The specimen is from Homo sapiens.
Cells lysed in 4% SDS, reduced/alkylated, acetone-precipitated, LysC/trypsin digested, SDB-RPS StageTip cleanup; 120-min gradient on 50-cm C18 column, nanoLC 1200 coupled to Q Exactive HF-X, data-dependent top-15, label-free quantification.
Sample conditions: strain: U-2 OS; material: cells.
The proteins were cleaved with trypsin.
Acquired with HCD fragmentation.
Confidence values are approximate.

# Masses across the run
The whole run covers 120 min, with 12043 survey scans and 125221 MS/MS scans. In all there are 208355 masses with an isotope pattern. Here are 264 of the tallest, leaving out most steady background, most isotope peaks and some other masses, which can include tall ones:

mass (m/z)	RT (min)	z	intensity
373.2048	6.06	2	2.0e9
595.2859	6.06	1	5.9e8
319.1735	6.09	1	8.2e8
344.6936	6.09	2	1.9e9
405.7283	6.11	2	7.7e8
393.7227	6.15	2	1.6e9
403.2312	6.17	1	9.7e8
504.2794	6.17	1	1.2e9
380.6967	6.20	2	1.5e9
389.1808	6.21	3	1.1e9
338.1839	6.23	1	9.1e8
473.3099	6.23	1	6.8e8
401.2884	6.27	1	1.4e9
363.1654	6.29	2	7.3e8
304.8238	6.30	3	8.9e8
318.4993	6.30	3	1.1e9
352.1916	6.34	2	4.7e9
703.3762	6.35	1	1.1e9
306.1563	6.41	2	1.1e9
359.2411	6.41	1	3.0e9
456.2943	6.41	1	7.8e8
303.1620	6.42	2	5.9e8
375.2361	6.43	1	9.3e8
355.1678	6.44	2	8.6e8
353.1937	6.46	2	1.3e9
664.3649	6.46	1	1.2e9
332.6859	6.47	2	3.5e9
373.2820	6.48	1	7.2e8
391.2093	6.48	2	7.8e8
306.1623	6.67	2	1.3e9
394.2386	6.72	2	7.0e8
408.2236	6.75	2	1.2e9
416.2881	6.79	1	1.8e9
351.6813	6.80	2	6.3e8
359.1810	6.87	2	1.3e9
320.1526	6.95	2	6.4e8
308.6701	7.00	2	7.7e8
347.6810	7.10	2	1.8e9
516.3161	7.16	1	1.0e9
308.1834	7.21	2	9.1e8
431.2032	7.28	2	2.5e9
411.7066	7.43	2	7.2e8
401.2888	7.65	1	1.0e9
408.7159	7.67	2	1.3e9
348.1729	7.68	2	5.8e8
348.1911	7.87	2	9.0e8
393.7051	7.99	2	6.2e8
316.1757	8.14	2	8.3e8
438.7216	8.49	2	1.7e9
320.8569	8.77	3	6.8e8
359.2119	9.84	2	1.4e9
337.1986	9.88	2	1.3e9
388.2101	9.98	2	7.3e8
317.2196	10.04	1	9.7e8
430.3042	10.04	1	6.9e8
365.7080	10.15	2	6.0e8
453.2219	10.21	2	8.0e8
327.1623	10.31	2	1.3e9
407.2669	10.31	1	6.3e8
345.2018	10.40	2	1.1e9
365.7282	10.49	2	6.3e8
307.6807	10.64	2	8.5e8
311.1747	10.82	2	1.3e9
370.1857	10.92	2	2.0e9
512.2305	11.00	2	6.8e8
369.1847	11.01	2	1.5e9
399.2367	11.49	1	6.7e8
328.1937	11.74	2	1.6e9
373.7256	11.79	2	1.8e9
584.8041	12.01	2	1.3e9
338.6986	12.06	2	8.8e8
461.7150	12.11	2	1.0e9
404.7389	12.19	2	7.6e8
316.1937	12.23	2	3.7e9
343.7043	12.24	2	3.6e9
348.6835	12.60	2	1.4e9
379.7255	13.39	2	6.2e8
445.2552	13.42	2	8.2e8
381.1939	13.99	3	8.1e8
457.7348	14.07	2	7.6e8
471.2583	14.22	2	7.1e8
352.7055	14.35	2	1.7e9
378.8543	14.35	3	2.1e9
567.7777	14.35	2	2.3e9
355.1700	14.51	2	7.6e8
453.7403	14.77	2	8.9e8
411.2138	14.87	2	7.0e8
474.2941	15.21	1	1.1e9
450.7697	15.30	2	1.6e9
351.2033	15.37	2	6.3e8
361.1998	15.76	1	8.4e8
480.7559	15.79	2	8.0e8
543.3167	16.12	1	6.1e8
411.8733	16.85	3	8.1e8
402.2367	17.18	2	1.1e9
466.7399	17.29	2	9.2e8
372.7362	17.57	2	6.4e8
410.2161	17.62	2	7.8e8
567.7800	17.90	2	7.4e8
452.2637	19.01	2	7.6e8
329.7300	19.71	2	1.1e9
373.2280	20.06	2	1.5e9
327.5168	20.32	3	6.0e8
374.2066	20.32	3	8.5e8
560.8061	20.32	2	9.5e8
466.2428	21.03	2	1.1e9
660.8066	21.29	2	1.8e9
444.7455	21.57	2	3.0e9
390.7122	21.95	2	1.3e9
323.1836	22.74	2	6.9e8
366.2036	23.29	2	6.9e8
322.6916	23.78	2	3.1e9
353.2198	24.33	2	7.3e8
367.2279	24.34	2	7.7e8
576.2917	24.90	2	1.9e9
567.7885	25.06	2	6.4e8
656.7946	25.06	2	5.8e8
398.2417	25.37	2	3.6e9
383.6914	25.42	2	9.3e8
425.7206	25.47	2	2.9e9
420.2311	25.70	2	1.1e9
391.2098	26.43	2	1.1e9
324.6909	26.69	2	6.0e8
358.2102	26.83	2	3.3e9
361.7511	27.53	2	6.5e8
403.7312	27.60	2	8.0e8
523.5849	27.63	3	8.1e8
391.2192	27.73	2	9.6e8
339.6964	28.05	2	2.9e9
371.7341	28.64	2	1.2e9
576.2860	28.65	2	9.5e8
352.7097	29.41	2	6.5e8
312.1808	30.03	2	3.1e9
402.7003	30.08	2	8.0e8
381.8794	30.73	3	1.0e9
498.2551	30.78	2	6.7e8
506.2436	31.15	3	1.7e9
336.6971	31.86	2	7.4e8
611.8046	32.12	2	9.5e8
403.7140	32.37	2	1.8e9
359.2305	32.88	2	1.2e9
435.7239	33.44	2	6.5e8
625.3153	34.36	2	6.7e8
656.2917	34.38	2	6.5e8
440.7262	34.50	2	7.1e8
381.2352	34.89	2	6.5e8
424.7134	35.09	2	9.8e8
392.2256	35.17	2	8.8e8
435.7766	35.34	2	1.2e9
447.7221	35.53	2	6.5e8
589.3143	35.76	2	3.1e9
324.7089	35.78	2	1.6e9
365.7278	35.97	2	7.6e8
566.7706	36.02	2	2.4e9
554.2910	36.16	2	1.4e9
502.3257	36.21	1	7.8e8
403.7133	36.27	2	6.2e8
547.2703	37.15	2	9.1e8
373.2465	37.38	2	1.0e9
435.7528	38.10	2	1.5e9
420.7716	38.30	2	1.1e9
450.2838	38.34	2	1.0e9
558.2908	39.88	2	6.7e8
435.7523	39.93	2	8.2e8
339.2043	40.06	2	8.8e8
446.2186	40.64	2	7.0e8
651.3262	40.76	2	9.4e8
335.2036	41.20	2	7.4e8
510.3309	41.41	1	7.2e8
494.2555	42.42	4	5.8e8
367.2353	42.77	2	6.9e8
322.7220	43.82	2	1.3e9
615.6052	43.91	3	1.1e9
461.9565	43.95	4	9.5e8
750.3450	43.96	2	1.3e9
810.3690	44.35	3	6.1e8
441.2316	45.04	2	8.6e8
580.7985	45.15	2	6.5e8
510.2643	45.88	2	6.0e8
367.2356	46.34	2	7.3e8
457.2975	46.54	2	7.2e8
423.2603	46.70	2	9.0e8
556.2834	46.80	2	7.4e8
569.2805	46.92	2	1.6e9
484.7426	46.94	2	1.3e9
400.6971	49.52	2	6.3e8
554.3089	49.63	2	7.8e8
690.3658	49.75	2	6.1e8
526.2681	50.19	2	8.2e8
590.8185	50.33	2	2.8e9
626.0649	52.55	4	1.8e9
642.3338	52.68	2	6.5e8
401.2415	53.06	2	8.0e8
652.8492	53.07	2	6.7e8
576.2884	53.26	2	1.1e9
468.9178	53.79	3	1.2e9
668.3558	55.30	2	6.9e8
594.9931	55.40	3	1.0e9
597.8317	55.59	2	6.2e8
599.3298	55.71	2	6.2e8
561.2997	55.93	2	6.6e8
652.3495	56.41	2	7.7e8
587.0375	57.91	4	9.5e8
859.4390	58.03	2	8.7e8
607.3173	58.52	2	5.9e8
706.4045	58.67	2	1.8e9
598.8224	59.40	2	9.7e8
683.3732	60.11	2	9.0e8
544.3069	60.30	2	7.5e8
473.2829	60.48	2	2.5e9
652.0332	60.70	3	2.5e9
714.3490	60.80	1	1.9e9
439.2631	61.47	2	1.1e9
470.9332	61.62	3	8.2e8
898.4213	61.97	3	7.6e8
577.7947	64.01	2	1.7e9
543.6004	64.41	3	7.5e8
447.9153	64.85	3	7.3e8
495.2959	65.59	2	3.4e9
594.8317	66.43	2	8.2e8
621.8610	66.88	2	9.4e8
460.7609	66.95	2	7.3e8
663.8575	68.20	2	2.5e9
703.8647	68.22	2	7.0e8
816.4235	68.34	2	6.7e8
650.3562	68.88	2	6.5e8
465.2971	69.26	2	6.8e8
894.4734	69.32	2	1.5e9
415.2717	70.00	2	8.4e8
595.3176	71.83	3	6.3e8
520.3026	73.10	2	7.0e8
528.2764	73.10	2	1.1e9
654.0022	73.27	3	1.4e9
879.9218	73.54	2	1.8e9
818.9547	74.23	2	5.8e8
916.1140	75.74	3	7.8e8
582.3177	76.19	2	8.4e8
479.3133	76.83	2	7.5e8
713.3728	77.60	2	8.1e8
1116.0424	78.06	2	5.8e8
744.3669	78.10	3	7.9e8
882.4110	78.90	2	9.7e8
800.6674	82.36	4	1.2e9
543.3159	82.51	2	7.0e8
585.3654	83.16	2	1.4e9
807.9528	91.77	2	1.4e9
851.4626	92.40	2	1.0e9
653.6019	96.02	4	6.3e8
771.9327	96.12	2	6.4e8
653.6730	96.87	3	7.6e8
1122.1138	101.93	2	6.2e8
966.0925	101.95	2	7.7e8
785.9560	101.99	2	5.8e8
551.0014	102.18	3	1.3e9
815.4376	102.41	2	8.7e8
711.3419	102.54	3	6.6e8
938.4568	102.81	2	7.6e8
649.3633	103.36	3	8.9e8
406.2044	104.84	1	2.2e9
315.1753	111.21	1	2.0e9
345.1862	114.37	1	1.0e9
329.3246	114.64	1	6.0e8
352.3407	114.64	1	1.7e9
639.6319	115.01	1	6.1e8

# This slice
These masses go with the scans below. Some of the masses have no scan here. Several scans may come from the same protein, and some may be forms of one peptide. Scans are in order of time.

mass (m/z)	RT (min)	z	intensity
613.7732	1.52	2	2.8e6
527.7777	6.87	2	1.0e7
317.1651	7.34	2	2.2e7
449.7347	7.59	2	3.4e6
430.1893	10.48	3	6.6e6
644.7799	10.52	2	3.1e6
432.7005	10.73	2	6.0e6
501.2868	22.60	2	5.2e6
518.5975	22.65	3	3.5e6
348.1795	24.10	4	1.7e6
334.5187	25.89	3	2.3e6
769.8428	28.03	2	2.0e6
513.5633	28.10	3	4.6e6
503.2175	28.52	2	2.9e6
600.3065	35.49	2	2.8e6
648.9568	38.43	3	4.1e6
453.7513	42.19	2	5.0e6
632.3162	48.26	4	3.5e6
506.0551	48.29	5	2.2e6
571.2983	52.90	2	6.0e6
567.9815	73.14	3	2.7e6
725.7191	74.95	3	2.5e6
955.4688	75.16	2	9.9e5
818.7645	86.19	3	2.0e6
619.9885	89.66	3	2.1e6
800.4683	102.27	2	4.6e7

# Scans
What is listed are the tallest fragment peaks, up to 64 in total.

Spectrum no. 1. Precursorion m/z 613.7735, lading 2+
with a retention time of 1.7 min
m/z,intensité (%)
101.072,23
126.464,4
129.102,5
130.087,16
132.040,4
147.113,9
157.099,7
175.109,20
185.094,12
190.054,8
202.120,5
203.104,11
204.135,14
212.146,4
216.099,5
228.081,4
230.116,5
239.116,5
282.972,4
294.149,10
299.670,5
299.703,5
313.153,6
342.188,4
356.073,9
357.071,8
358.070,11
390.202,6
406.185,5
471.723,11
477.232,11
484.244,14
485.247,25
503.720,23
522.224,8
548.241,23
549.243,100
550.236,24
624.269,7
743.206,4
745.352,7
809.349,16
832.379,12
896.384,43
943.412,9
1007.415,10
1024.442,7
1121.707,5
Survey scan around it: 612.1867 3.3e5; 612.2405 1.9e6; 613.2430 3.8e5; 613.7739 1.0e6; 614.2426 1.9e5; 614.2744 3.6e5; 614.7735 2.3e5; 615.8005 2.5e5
Explained peaks: y1 +K = 147.113 | y2 +G = 204.135 | y4 +GE = 390.202 | y5 +S = 477.232 | y6 +M[Oxidation] = 624.269 | y8 +GQ = 809.349 | y9 +S = 896.384 | y10 +Q = 1024.442 | b2 +TT = 203.104 | y1-H2O = 129.102 | y1-NH3 = 130.087 | y8-CH4SO = 745.352 | y9-CH4SO = 832.379 | y10-NH3 = 1007.415 | y10-H2O 2+ = 503.720 | b2-H2O = 185.094 | b3-H2O = 313.153 | a2 = 175.109 | Q immonium = 101.072
Potential peptides:
- TTQSGQM[Oxidation]SGEGK	very strong, 99%
Protein: Cleavage and polyadenylation specificity factor subunit 6 (CPSF6, Q16630)

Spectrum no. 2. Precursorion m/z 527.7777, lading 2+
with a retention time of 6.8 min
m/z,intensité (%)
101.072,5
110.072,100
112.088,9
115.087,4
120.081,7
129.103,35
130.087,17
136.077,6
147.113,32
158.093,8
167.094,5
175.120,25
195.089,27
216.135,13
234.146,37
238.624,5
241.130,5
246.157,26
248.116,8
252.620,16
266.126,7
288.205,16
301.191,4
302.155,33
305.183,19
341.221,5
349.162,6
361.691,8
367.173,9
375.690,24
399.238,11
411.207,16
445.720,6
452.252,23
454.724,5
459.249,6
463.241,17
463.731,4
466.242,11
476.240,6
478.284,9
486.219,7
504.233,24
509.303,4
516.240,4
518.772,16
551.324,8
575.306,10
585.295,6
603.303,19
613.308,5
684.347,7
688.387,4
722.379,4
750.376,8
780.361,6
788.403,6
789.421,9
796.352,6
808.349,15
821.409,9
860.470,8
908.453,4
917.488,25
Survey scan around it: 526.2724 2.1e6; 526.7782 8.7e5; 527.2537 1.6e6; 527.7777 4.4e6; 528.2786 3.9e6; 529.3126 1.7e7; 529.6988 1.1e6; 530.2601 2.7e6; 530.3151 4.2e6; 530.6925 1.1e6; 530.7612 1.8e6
Explained peaks: y1 +K = 147.113 | y2 +S = 234.146 | y3 +A = 305.183 | y4 +F = 452.252 | y5 +V = 551.324 | y6 +H = 688.387 | y7 +T = 789.421 | y8 +A = 860.470 | y9 +G = 917.488 | y9 2+ = 459.249 | b2 +HG = 195.089 | b3 +A = 266.126 | b4 +T = 367.173 | b5 +H = 504.233 | b5 2+ = 252.620 | b6 +V = 603.303 | b6 2+ = 302.155 | b7 +F = 750.376 | b7 2+ = 375.690 | b8 +A = 821.409 | b8 2+ = 411.207 | b9 2+ +S = 454.724 | y1-H2O = 129.103 | y1-NH3 = 130.087 | y2-H2O = 216.135 | b3-H2O = 248.116 | b4-H2O = 349.162 | b5-H2O = 486.219 | b6-H2O = 585.295 | b9-H2O 2+ = 445.720 | a2 = 167.094 | a5 = 476.240 | a6 = 575.306 | a7 = 722.379 | prec-H2O 2+ = 518.772 | H immonium = 110.072 | F immonium = 120.081
Potential peptides:
- HGATHVFASK	very strong, 99%
Protein: SWI/SNF-related matrix-associated actin-dependent regulator of chromatin subfamily A member 5 (SMARCA5, O60264) (or a close relative)

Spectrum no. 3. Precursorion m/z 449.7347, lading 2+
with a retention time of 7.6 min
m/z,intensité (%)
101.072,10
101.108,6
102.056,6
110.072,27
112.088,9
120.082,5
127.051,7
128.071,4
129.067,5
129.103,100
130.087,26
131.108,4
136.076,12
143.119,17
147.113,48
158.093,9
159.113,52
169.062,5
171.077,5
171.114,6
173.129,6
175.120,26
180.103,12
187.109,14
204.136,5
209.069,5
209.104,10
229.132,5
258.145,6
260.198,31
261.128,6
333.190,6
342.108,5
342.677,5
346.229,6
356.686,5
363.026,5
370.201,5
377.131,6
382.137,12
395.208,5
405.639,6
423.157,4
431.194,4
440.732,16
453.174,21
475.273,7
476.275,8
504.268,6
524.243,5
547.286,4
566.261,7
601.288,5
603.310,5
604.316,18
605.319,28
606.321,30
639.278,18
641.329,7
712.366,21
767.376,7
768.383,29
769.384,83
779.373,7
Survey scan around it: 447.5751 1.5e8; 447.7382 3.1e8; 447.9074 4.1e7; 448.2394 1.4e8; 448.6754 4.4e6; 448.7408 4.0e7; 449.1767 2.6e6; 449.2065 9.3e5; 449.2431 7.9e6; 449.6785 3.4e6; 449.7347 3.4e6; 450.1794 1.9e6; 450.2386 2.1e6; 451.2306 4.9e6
Explained peaks: y1 +K = 147.113 | y2 +I = 260.198 | y4 +ED = 504.268 | y5 +H = 641.329 | y6 +A = 712.366 | y6 2+ = 356.686 | b2 +SV = 187.109 | b3 +A = 258.145 | b4 +H = 395.208 | b5 +E = 524.243 | b6 +D = 639.278 | y1-H2O = 129.103 | y1-NH3 = 130.087 | a2 = 159.113 | prec-H2O 2+ = 440.732 | int HED = 382.137 | int AHED = 453.174 | K immonium = 101.108 | E immonium = 102.056 | H immonium = 110.072
Potential peptides:
- SVAHEDIK	very strong, 99%
Protein: Tyrosine-protein phosphatase non-receptor type 23 (PTPN23, Q9H3S7)

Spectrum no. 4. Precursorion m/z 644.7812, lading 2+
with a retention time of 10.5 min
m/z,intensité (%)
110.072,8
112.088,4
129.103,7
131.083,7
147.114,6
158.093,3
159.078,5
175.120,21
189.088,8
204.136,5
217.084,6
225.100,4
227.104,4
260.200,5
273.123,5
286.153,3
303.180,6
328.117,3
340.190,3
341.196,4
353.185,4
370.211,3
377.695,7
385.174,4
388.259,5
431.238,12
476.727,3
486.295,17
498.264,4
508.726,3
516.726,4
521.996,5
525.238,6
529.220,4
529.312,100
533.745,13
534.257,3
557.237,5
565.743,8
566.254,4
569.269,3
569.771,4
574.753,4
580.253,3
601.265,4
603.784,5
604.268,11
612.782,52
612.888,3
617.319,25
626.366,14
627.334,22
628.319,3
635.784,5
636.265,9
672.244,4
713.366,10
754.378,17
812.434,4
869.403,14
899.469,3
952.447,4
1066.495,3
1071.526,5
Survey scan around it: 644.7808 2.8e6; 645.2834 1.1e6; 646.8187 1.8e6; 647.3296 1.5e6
Explained peaks: y1 +R = 175.120 | y2 +Q = 303.180 | y3 +Q = 431.238 | y4 +W = 617.319 | y5 +H = 754.378 | y5 2+ = 377.695 | y6 +D = 869.403 | y7 2+ +M[Oxidation] = 508.726 | y8 2+ +N = 565.743 | y9 2+ +A = 601.265 | b2 +SA = 159.078 | b3 +N = 273.123 | b6 +M[Oxidation]DH = 672.244 | y1-NH3 = 158.093 | y2-NH3 = 286.153 | y7-CH4SO = 952.447 | y7-CH4SO 2+ = 476.727 | y8-CH4SO 2+ = 533.745 | y8-NH3 2+ = 557.237 | y9-CH4SO 2+ = 569.269 | b6-NH3 2+ = 328.117 | a2 = 131.083 | prec-CH4SO 2+ = 612.782 | prec-H2O 2+ = 635.784 | prec-NH3 2+ = 636.265 | H immonium = 110.072 | R-NH3 immonium = 112.088 | y9-CH4SO 2+ M+1 = 569.771
Potential peptides:
- SANM[Oxidation]DHWQQR	very strong, 99%
Protein: Methionine adenosyltransferase 2 subunit beta (MAT2B, Q9NZL9)

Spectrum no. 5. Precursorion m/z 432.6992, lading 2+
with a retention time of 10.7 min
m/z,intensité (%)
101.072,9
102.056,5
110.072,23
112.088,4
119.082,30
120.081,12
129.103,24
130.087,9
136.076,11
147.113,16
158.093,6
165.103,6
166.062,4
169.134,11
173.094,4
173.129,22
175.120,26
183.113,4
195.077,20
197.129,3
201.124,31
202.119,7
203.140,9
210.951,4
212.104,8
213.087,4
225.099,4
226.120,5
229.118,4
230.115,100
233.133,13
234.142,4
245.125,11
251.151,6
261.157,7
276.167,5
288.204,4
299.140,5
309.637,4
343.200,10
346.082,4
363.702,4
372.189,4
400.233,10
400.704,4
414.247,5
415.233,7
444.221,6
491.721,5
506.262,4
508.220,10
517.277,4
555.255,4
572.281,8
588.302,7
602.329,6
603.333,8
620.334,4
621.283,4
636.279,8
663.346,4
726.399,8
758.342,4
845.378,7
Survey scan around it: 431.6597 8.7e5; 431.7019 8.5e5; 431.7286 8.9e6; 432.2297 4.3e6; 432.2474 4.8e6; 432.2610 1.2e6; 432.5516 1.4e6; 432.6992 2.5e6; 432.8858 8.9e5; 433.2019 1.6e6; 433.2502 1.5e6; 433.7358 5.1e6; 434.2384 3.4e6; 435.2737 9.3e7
Explained peaks: y1 +R = 175.120 | y4 +AM[Oxidation]D = 508.220 | y5 +Q = 636.279 | b2 +DL = 229.118 | y1-NH3 = 158.093 | y4-CH4SO = 444.221 | y5-CH4SO = 572.281 | y5-H2O 2+ = 309.637 | a2 = 201.124 | Q immonium = 101.072 | R-NH3 immonium = 112.088
Potential peptides:
- DLQAM[Oxidation]DR	strong, 90%
Protein: SWI/SNF-related matrix-associated actin-dependent regulator of chromatin subfamily A member 5 (SMARCA5, O60264) (or a close relative)

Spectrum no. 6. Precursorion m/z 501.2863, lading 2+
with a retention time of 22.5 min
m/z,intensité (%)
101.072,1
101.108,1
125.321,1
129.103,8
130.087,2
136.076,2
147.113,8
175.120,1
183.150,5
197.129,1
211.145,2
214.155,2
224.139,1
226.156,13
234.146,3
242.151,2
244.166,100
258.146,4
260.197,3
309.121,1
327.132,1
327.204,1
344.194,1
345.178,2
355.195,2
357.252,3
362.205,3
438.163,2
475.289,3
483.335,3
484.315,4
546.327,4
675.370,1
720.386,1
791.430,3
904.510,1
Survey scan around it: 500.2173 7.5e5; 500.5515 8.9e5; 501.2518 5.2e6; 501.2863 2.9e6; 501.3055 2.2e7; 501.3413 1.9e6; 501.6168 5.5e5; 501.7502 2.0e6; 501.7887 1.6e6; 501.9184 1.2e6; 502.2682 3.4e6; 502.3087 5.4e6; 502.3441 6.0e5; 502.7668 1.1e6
Explained peaks: y1 +K = 147.113 | y3 +SQ = 362.205 | y4 +I = 475.289 | y7 +SAS = 720.386 | y8 +A = 791.430 | y9 +L = 904.510 | b2 +PL = 211.145 | y1-H2O = 129.103 | y1-NH3 = 130.087 | y2-NH3 = 258.146 | y3-H2O = 344.194 | y3-NH3 = 345.178 | a2 = 183.150 | Q immonium = 101.072 | K immonium = 101.108
Potential peptides:
- PLASASISQK	very strong, 98%
Protein: Tyrosine-protein phosphatase non-receptor type 23 (PTPN23, Q9H3S7)

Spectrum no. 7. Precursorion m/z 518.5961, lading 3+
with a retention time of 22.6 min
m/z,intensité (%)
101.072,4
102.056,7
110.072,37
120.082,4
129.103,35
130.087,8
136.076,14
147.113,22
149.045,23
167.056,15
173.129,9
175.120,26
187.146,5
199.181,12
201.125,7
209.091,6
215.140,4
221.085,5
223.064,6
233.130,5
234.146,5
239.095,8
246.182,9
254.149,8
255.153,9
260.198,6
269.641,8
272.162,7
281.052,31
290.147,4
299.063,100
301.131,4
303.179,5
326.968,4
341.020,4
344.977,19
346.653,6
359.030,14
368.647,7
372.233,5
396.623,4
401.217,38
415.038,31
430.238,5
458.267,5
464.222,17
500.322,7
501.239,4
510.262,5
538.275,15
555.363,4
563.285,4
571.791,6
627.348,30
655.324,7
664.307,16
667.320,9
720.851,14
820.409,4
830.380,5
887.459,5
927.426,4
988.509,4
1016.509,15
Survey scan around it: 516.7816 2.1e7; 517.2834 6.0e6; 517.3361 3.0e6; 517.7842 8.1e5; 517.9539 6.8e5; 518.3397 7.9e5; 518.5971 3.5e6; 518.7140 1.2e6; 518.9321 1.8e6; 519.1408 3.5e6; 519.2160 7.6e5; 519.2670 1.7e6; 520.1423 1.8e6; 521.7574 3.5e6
Explained peaks: y1 +R = 175.120 | y3 +PE = 401.217 | y4 +H = 538.275 | y4 2+ = 269.641 | y5 +E = 667.320 | y6 +Y = 830.380 | y7 2+ +P = 464.222 | y10 2+ +ERD = 664.307 | y11 2+ +I = 720.851 | b5 = 627.348 | b7 +PY = 887.459 | b8 +E = 1016.509 | a2 = 199.181 | a8 = 988.509 | E immonium = 102.056 | H immonium = 110.072 | Y immonium = 136.076
Potential peptides:
- LIERDPYEHPER	very strong, 99%
Protein: Tyrosine-protein phosphatase non-receptor type 23 (PTPN23, Q9H3S7)

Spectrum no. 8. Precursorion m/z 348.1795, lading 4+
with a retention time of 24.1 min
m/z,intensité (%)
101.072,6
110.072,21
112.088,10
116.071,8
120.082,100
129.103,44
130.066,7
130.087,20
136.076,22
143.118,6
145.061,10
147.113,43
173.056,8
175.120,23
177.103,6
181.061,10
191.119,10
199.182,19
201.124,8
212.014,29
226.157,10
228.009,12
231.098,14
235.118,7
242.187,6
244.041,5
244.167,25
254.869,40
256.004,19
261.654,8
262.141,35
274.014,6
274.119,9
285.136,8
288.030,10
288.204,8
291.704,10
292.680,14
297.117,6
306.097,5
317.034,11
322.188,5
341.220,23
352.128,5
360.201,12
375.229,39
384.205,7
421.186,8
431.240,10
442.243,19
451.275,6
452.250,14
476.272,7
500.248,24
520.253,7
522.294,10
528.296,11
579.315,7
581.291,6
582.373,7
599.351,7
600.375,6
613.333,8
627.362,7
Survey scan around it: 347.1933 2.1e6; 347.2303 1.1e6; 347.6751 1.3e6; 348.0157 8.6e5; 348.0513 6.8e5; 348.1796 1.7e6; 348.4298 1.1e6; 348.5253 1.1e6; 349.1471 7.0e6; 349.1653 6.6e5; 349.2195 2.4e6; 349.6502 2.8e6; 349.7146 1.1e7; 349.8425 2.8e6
Explained peaks: y1 +K = 147.113 | y2 +P = 244.167 | y3 2+ +H = 191.119 | y4 +F = 528.296 | y5 +V = 627.362 | b5 2+ = 297.117 | y1-H2O = 129.103 | y1-NH3 = 130.087 | y2-H2O = 226.157 | int VFH = 384.205 | int PHDA = 421.186 | int PHDAV = 520.253 | H immonium = 110.072 | F immonium = 120.082
Potential peptides:
- ENPHDAVVFHPK	very strong, 99%
Protein: Porphobilinogen deaminase (HMBS, P08397)

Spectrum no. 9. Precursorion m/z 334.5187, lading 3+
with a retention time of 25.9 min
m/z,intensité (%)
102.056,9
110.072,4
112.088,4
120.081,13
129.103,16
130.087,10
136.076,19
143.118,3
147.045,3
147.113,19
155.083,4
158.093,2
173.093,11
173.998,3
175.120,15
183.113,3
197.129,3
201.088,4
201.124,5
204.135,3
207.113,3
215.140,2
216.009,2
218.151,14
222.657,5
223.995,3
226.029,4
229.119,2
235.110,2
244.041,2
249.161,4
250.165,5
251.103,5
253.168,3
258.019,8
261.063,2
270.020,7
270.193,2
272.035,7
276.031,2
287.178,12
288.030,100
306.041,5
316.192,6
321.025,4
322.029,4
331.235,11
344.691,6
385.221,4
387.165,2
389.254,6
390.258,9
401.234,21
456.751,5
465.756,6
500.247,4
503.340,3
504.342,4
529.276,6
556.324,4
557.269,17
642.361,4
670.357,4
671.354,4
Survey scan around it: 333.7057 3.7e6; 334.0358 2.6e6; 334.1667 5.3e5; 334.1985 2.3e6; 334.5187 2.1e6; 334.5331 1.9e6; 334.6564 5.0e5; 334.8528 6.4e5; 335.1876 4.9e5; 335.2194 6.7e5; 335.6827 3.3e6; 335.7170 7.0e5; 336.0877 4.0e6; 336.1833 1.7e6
Explained peaks: y1 +R = 175.120 | y3 2+ +LR = 222.657 | y4 2+ +E = 287.178 | y5 2+ +D = 344.691 | y6 2+ +L = 401.234 | y7 2+ +E = 465.756 | b2 +AE = 201.088 | y1-NH3 = 158.093 | y4-NH3 = 556.324 | y5-NH3 = 671.354 | y7-H2O 2+ = 456.751 | a2 = 173.093 | E immonium = 102.056 | R-NH3 immonium = 112.088
Potential peptides:
- AELDELRR	very strong, 99%
Protein: Huntingtin-interacting protein 1 (HIP1, O00291)

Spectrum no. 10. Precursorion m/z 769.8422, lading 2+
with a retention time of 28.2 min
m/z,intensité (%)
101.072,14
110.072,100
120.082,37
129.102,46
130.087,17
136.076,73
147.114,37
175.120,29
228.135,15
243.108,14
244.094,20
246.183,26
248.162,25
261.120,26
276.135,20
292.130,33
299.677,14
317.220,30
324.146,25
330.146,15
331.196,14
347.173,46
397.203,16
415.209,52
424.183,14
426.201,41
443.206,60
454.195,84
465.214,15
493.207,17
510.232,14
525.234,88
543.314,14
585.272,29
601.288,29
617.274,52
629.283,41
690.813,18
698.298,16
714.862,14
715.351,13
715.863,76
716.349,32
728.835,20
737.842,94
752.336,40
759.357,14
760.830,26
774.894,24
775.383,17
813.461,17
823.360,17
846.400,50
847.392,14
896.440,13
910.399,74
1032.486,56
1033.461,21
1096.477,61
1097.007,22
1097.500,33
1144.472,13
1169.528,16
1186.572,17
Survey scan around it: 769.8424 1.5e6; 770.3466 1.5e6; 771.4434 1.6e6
Explained peaks: y1 +K = 147.114 | y2 +T = 248.162 | y7 = 823.360 | y8 +S = 910.399 | y9 +W = 1096.477 | y10 2+ +H = 617.274 | y11 2+ +F = 690.813 | b4 = 443.206 | b5 +W = 629.283 | b10 = 1144.472 | y1-H2O = 129.102 | y1-NH3 = 130.087 | y8-CH4SO = 846.400 | y9-CH4SO = 1032.486 | y10-CH4SO 2+ = 585.272 | b6-H2O = 698.298 | a4 = 415.209 | a5 = 601.288 | prec-CH4SO 2+ = 737.842 | prec-H2O 2+ = 760.830 | Q immonium = 101.072 | H immonium = 110.072 | F immonium = 120.082
Potential peptides:
- GTFHWSGNEQM[Oxidation]TK	very strong, 99%
Protein: Methionine adenosyltransferase 2 subunit beta (MAT2B, Q9NZL9)

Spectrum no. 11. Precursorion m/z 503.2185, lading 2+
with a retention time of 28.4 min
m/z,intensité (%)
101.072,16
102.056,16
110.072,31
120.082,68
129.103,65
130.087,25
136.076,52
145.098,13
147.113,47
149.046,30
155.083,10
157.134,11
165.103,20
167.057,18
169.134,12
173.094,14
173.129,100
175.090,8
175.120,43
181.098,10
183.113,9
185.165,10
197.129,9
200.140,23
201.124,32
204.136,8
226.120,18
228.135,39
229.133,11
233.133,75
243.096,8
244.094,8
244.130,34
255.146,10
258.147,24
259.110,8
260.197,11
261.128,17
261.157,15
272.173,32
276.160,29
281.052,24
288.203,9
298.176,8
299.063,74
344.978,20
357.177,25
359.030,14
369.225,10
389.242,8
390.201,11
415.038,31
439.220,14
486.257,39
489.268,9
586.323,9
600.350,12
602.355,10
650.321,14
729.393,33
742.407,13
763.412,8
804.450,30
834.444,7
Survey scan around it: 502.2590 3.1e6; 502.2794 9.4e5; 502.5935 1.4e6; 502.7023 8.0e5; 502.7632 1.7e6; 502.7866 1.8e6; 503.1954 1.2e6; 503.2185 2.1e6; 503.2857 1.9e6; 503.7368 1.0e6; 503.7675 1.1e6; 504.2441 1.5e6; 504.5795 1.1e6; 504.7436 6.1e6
Explained peaks: none made
Potential peptides: unassigned

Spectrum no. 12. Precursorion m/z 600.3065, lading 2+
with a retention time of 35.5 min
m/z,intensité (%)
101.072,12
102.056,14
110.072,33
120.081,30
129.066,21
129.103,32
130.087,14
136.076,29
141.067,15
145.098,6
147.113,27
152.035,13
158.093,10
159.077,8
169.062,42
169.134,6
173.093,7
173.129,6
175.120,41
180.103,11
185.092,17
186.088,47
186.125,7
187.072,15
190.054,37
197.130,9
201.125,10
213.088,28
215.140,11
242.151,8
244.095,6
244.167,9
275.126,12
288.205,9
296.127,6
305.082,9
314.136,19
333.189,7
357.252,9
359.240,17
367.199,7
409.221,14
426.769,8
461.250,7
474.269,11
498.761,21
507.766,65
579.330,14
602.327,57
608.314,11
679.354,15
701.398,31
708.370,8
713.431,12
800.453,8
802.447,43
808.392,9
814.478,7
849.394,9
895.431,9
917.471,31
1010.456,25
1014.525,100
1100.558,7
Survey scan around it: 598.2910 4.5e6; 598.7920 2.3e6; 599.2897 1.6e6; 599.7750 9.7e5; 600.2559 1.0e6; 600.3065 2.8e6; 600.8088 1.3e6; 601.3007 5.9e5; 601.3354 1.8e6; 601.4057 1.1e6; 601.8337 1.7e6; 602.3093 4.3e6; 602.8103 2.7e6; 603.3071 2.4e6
Explained peaks: y1 +R = 175.120 | y2 +L = 288.205 | y3 +A = 359.240 | y4 +D = 474.269 | y5 +Q = 602.327 | y6 +V = 701.398 | y7 +T = 802.447 | y8 +D = 917.471 | y9 +P = 1014.525 | y9 2+ = 507.766 | b2 +GQ = 186.088 | y9-H2O 2+ = 498.761 | b2-NH3 = 169.062 | a2 = 158.093 | int DA-CO = 159.077 | int TV-CO = 173.129 | int PD-CO = 185.092 | int DA = 187.072 | int TV = 201.125 | int PD = 213.088 | int QD = 244.095 | int PDT-H2O = 296.127 | int PDT = 314.136 | Q immonium = 101.072
Potential peptides:
- GQPDTVQDALR	very strong, 99%
Protein: Tyrosine-protein phosphatase non-receptor type 23 (PTPN23, Q9H3S7)

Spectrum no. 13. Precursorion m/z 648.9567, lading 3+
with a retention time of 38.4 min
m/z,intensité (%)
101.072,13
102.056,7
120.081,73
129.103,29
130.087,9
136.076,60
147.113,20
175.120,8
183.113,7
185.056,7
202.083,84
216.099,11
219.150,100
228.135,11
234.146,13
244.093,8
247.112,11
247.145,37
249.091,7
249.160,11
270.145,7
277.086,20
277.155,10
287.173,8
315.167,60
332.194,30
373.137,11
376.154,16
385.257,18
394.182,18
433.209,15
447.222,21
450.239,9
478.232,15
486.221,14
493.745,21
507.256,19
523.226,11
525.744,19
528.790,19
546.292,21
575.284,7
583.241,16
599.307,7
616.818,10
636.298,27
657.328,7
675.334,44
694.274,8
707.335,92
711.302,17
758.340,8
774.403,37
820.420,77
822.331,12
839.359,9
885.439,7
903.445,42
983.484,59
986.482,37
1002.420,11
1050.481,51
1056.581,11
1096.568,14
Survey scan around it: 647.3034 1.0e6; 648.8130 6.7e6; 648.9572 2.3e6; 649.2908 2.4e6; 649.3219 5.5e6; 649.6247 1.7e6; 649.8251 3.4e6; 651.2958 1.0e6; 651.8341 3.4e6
Explained peaks: y1 +K = 147.113 | y2 +S = 234.146 | y5 +SM[Oxidation]D = 583.241 | y6 +Q = 711.302 | y7 +Q = 839.359 | y8 +Y = 1002.420 | b2 +IN = 228.135 | b4 +EE = 486.221 | b5 +L = 599.307 | y1-H2O = 129.103 | y1-NH3 = 130.087 | y6-NH3 = 694.274 | y7-NH3 = 822.331 | Q immonium = 101.072 | E immonium = 102.056 | Y immonium = 136.076
Potential peptides:
- INEELESQYQQSM[Oxidation]DSK	strong, 90%
Protein: Small acidic protein (SMAP, O00193)
Likely co-fragmented peptide: FVM[Oxidation]EVEVDGQK (2+, m/z 648.81): b2 = 247.145 | y3 = 332.194 | b3 = 394.182 | y4 = 447.222 | b4 = 523.226 | y5 = 546.292 | y6 = 675.334 | y7 = 774.403 | y8 = 903.445 | y9 = 1050.481

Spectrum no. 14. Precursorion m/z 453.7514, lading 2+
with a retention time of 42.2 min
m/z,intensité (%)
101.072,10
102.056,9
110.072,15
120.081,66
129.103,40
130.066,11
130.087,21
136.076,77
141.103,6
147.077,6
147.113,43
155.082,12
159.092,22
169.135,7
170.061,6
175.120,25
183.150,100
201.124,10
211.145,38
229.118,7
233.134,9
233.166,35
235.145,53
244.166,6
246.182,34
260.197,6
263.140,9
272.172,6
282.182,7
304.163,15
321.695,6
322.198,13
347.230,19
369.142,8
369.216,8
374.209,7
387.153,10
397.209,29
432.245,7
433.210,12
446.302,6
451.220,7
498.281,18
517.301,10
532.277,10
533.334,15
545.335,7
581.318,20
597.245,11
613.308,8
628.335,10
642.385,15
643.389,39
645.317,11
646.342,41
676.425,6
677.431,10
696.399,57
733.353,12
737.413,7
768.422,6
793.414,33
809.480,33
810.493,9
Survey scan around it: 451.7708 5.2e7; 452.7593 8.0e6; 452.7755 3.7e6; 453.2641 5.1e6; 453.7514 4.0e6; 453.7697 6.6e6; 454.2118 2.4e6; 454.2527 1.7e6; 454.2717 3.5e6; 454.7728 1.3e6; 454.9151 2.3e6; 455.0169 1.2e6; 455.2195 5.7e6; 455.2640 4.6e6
Explained peaks: y1 +K = 147.113 | y2 +L = 260.197 | y4 +EQ = 517.301 | y5 +E = 646.342 | y6 +F = 793.414 | y6 2+ = 397.209 | y1-H2O = 129.103 | y1-NH3 = 130.087 | y5-H2O = 628.335 | a2 = 233.166 | int EEQ-H2O = 369.142 | int EEQ = 387.153 | Q immonium = 101.072 | E immonium = 102.056 | F immonium = 120.081
Potential peptides:
- LFEEQLK	very strong, 99%
Protein: Tyrosine-protein phosphatase non-receptor type 23 (PTPN23, Q9H3S7)
Likely co-fragmented peptide: PLYSVTVK (2+, m/z 453.77): b2 = 211.145 | y2 = 246.182 | y3 = 347.230 | b3 = 374.209 | y4 = 446.302 | y5 = 533.334 | y6 = 696.399 | y7 = 809.480

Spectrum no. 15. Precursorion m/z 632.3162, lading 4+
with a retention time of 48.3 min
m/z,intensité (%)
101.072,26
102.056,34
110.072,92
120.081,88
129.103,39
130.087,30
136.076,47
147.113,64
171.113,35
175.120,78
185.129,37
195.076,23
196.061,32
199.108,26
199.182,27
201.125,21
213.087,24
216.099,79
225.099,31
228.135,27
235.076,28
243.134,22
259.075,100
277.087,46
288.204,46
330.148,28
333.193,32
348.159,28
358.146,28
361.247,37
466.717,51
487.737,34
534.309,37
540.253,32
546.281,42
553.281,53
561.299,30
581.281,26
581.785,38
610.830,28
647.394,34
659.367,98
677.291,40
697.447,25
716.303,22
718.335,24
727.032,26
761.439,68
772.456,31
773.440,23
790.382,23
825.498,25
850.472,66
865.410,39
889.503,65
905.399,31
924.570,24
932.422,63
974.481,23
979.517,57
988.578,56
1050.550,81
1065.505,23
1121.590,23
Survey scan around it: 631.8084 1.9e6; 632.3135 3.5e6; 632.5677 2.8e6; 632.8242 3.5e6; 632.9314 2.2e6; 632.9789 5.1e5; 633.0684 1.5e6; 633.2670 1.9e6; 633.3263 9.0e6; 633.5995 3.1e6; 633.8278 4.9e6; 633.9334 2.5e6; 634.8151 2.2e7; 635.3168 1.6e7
Explained peaks: y1 +R = 175.120 | y4 +AYH = 546.281 | y5 +I = 659.367 | y6 +I = 772.456 | y9 +PDH = 1121.590 | y9 2+ = 561.299 | y10 2+ +V = 610.830 | y20 3+ = 727.032 | b2 +M[Oxidation]S = 235.076 | b3 +I = 348.159 | b3-H2O = 330.148 | H immonium = 110.072 | Y immonium = 136.076
Potential peptides:
- M[Oxidation]SIASSHGGHPLDVPDHIIAYHR	strong, 90%
Protein: Sickle tail protein homolog (KIAA1217, Q5T5P2)

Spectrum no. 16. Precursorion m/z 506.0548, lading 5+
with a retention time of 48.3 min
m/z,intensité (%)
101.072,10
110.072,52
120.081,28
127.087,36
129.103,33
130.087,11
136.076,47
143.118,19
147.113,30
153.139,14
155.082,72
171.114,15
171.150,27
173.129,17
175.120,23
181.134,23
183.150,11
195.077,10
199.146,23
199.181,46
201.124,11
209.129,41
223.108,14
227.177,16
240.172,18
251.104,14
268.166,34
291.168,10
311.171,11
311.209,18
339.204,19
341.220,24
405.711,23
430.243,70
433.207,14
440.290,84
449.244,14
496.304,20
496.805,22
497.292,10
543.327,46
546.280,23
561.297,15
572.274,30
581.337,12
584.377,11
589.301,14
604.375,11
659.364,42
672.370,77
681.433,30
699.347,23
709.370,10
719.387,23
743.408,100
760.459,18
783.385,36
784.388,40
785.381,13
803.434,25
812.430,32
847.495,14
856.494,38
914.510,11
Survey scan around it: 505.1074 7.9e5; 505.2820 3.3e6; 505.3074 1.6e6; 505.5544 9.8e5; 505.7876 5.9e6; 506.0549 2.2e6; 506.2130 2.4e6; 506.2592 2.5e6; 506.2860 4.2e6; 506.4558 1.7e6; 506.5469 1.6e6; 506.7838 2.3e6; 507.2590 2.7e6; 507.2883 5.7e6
The same neutral mass as scan 15, in a different charge state and at about the same time. Recurring here: scan 15's y1, y4, y5 and y9 2+.
Explained peaks: y1 +R = 175.120 | y4 +AYH = 546.280 | y5 +I = 659.364 | y9 2+ = 561.297 | H immonium = 110.072 | Y immonium = 136.076
Potential peptides:
- M[Oxidation]SIASSHGGHPLDVPDHIIAYHR	weak, 60%
Protein: Sickle tail protein homolog (KIAA1217, Q5T5P2), if the peptide is right

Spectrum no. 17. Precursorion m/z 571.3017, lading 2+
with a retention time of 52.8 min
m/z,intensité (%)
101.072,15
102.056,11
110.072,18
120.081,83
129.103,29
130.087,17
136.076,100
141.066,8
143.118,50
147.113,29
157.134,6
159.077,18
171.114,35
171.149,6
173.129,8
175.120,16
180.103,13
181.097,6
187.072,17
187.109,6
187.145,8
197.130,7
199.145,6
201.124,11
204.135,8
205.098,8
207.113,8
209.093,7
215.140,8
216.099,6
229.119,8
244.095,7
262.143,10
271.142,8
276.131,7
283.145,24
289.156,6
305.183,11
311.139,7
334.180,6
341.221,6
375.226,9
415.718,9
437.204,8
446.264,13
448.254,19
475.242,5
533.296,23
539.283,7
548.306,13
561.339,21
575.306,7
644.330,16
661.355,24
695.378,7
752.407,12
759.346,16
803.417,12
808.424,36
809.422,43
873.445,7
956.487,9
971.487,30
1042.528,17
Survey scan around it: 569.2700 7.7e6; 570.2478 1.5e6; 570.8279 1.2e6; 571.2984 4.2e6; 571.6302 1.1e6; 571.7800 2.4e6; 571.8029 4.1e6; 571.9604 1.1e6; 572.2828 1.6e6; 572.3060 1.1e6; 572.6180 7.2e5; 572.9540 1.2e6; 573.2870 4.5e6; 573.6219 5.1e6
Explained peaks: y1 +K = 147.113 | y2 +D = 262.143 | y3 +L = 375.226 | y4 +A = 446.264 | y5 +S = 533.296 | y6 +Q = 661.355 | y7 +F = 808.424 | y8 +Y = 971.487 | y9 +A = 1042.528 | b2 +VA = 171.114 | b3 +Y = 334.180 | y1-H2O = 129.103 | y1-NH3 = 130.087 | y6-NH3 = 644.330 | a2 = 143.118 | int SA-H2O = 141.066 | int SA = 159.077 | int LD-CO = 201.124 | int QS = 216.099 | int LD = 229.119 | int YF-CO = 283.145 | int YF = 311.139 | Q immonium = 101.072 | F immonium = 120.081 | Y immonium = 136.076
Potential peptides:
- VAYFQSALDK	very strong, 99%
Protein: Tyrosine-protein phosphatase non-receptor type 23 (PTPN23, Q9H3S7)

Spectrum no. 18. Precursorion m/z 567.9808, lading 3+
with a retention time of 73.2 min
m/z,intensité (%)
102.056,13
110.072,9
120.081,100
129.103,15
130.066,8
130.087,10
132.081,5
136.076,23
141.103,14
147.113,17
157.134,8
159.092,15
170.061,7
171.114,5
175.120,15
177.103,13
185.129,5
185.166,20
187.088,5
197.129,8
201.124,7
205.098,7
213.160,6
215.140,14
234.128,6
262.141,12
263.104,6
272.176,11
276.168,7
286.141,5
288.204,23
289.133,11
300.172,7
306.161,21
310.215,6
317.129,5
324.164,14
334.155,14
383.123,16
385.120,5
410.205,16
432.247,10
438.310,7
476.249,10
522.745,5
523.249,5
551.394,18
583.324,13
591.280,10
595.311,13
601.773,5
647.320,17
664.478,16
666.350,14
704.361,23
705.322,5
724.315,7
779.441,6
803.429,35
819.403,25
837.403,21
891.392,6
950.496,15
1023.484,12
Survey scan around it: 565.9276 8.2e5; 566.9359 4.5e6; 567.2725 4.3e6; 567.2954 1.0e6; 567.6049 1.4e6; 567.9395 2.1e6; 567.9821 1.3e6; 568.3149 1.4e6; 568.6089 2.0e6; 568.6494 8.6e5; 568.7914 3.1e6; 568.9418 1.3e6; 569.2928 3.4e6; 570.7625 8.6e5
Explained peaks: y1 +R = 175.120 | y2 +I = 288.204 | y5 +PM[Oxidation]D = 647.320 | y5 2+ = 324.164 | y7 +DE = 891.392 | b4 = 438.310 | b5 +I = 551.394 | b6 +I = 664.478 | y5-CH4SO = 583.324 | int PVI = 310.215 | E immonium = 102.056 | F immonium = 120.081
Potential peptides:
- KPVIIIFDEPM[Oxidation]DIR	very strong, 99%
Protein: Sickle tail protein homolog (KIAA1217, Q5T5P2)
Likely co-fragmented peptide: WFVLDAETR (2+, m/z 568.79): y2 = 276.168 | b2 = 334.155 | y4 = 476.249 | y5 = 591.280 | y6 = 704.361 | y7 = 803.429 | y8 = 950.496

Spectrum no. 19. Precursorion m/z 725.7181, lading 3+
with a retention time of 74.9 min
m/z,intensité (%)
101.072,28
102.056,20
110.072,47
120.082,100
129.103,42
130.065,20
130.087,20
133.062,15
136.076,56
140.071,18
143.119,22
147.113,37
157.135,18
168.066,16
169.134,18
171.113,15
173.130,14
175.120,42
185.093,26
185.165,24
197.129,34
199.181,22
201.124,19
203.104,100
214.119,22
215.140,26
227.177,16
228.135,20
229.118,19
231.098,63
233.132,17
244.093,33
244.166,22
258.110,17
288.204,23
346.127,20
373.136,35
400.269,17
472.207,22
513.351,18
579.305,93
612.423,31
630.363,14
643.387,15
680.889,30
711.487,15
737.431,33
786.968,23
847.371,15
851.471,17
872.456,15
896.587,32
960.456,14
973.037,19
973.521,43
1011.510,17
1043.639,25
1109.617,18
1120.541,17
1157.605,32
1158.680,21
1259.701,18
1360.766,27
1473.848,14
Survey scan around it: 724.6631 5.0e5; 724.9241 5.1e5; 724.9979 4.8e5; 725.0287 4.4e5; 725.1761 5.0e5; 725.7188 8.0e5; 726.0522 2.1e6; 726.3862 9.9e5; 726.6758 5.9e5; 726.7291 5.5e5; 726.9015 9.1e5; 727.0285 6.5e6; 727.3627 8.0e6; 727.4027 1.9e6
Explained peaks: y1 +K = 147.113 | y2 +P = 244.166 | y3 +R = 400.269 | y4 +L = 513.351 | y5 +V = 612.423 | y6 +V = 711.487 | y8 +GQ = 896.587 | y9 +F = 1043.639 | y10 +D = 1158.680 | y11 +T = 1259.701 | y11 2+ = 630.363 | y12 +T = 1360.766 | y12 2+ = 680.889 | y13 +I = 1473.848 | y13 2+ = 737.431 | y14 2+ +V = 786.968 | y15 2+ +E = 851.471 | y17 2+ +DQ = 973.037 | b2 +TE = 231.098 | b3 +D = 346.127 | y1-H2O = 129.103 | y1-NH3 = 130.087 | a2 = 203.104 | int EDQ = 373.136 | int DQEV = 472.207 | Q immonium = 101.072 | E immonium = 102.056 | F immonium = 120.082
Potential peptides:
- TEDQEVITTDFGQVVLRPK	very strong, 99%
Protein: Sickle tail protein homolog (KIAA1217, Q5T5P2)

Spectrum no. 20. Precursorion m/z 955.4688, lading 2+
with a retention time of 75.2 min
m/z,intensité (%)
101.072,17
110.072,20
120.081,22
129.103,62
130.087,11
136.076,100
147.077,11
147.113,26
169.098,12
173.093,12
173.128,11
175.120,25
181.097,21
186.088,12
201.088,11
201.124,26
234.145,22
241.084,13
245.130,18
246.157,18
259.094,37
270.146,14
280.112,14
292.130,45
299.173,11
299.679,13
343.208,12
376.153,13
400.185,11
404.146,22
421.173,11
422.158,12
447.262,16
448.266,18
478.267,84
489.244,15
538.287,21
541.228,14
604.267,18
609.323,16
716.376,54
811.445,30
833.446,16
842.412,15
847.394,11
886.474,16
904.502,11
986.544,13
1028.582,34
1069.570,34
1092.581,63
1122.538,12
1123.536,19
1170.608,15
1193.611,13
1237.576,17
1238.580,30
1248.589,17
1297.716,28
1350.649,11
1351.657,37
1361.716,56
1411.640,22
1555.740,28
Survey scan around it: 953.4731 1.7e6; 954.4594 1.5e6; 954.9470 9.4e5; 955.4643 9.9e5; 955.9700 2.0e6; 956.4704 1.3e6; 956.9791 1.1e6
Explained peaks: y1 +K = 147.113 | y2 +S = 234.145 | y4 +PF = 478.267 | y8 = 833.446 | y12 = 1248.589 | y13 +Y = 1411.640 | b2 +LS = 201.124 | y1-H2O = 129.103 | y1-NH3 = 130.087 | y9-H2O = 886.474 | a2 = 173.128 | int AGG = 186.088 | int LGQ = 299.173 | Q immonium = 101.072 | F immonium = 120.081 | Y immonium = 136.076
Potential peptides:
- LSLGQYDNDAGGQLPFSK	strong, 90%
Protein: Tensin-3 (TNS3, Q68CZ2)

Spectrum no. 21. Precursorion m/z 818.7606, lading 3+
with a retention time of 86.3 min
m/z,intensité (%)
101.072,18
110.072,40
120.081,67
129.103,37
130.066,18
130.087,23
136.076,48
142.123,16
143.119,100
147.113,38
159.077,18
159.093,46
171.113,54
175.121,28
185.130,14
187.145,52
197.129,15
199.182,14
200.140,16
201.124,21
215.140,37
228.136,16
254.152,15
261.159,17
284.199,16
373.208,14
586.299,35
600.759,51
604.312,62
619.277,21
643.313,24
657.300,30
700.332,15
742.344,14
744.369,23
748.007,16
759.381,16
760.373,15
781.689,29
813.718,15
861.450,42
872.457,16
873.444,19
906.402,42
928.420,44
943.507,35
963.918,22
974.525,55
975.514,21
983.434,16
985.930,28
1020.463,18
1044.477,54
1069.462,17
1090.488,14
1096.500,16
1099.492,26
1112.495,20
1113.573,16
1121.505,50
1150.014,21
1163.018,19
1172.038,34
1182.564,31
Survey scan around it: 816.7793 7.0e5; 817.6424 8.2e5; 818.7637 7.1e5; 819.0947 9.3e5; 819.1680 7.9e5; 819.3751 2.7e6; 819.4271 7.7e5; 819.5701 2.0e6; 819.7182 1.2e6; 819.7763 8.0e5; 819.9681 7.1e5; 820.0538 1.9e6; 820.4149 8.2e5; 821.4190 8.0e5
Explained peaks: y1 +K = 147.113 | y2 +N = 261.159 | y9 = 974.525 | b2 +GT = 159.077 | b10 = 983.434 | b11 +L = 1096.500 | y1-H2O = 129.103 | y1-NH3 = 130.087 | b16-H2O 2+ = 760.373 | H immonium = 110.072
Potential peptides:
- GTHM[Oxidation]GPSEIGLLATVGVTEVEVNK	strong, 90%
Protein: Gephyrin (GPHN, Q9NQX3)

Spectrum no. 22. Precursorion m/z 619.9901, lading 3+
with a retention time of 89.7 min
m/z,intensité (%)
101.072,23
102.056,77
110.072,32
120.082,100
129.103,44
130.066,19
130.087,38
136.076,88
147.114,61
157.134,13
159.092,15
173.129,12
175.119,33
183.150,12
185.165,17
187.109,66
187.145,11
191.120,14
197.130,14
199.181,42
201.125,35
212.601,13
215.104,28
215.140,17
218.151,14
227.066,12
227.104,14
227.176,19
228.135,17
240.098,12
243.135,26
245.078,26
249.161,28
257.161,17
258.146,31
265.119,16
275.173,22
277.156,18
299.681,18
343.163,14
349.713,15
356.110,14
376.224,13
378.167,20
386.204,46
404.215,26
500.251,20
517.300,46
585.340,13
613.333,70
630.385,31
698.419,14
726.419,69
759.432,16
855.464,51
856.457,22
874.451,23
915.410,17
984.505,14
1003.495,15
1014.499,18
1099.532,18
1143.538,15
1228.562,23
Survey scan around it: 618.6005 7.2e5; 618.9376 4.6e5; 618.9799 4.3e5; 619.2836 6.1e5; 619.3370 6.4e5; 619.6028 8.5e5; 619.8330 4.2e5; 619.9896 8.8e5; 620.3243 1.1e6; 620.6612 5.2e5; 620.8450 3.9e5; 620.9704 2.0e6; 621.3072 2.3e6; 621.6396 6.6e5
Explained peaks: y1 +K = 147.114 | y2 +Q = 275.173 | y3 +E = 404.215 | y4 +L = 517.300 | y5 +L = 630.385 | y6 +E = 759.432 | y7 +D = 874.451 | y8 +E = 1003.495 | b4 = 500.251 | b5 +L = 613.333 | b6 +L = 726.419 | b7 +E = 855.464 | b8 +E = 984.505 | b9 +D = 1099.532 | b10 +E = 1228.562 | y1-H2O = 129.103 | y1-NH3 = 130.087 | y2-H2O = 257.161 | y2-NH3 = 258.146 | y3-H2O = 386.204 | a2 = 201.125 | a5 = 585.340 | a6 = 698.419 | Q immonium = 101.072 | E immonium = 102.056
Potential peptides:
- DIRDLLEEDELLEQK	very strong, 99%
Protein: Tyrosine-protein phosphatase non-receptor type 23 (PTPN23, Q9H3S7)

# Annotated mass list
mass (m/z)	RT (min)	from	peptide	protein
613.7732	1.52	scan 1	TTQSGQM[Oxidation]SGEGK	CPSF6
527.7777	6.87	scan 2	HGATHVFASK	SMARCA5 (or a close relative)
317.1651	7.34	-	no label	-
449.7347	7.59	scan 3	SVAHEDIK	PTPN23
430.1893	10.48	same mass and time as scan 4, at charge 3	SANM[Oxidation]DHWQQR	MAT2B
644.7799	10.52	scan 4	SANM[Oxidation]DHWQQR	MAT2B
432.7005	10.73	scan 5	DLQAM[Oxidation]DR	SMARCA5 (or a close relative)
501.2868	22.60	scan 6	PLASASISQK	PTPN23
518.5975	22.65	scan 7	LIERDPYEHPER	PTPN23
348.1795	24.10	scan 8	ENPHDAVVFHPK	HMBS
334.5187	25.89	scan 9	AELDELRR	HIP1
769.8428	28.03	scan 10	GTFHWSGNEQM[Oxidation]TK	MAT2B
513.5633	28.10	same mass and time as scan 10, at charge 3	GTFHWSGNEQM[Oxidation]TK	MAT2B
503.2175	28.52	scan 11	no label	-
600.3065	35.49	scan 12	GQPDTVQDALR	PTPN23
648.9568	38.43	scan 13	INEELESQYQQSM[Oxidation]DSK	SMAP
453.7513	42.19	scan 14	LFEEQLK	PTPN23
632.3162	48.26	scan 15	M[Oxidation]SIASSHGGHPLDVPDHIIAYHR	KIAA1217
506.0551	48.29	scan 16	M[Oxidation]SIASSHGGHPLDVPDHIIAYHR (uncertain)	KIAA1217, if the peptide is right
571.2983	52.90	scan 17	VAYFQSALDK	PTPN23
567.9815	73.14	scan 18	KPVIIIFDEPM[Oxidation]DIR	KIAA1217
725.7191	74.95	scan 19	TEDQEVITTDFGQVVLRPK	KIAA1217
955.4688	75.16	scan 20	LSLGQYDNDAGGQLPFSK	TNS3
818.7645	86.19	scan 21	GTHM[Oxidation]GPSEIGLLATVGVTEVEVNK	GPHN
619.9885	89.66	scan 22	DIRDLLEEDELLEQK	PTPN23
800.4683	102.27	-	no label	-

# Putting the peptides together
- Scans 2 and 5: 2 peptides of SWI/SNF-related matrix-associated actin-dependent regulator of chromatin subfamily A member 5 (SMARCA5, O60264). These scans cover residues 586-592 and 656-665 of its 1052 residues. Each could also come from a close relative.
- Scans 3, 6, 7, 12, 14, 17 and 22: 7 peptides of Tyrosine-protein phosphatase non-receptor type 23 (PTPN23, Q9H3S7). These scans cover residues 104-111, 270-279, 289-299, 458-472, 601-607, 1159-1170 and 1468-1477 of its 1636 residues.
- Scans 4 and 10: 2 peptides of Methionine adenosyltransferase 2 subunit beta (MAT2B, Q9NZL9). These scans cover residues 210-219 and 246-258 of its 334 residues.
- Scans 15, 18 and 19: 3 peptides of Sickle tail protein homolog (KIAA1217, Q5T5P2). These scans cover residues 404-426, 1335-1353 and 1441-1454 of its 1943 residues. Scan 16 may belong here too.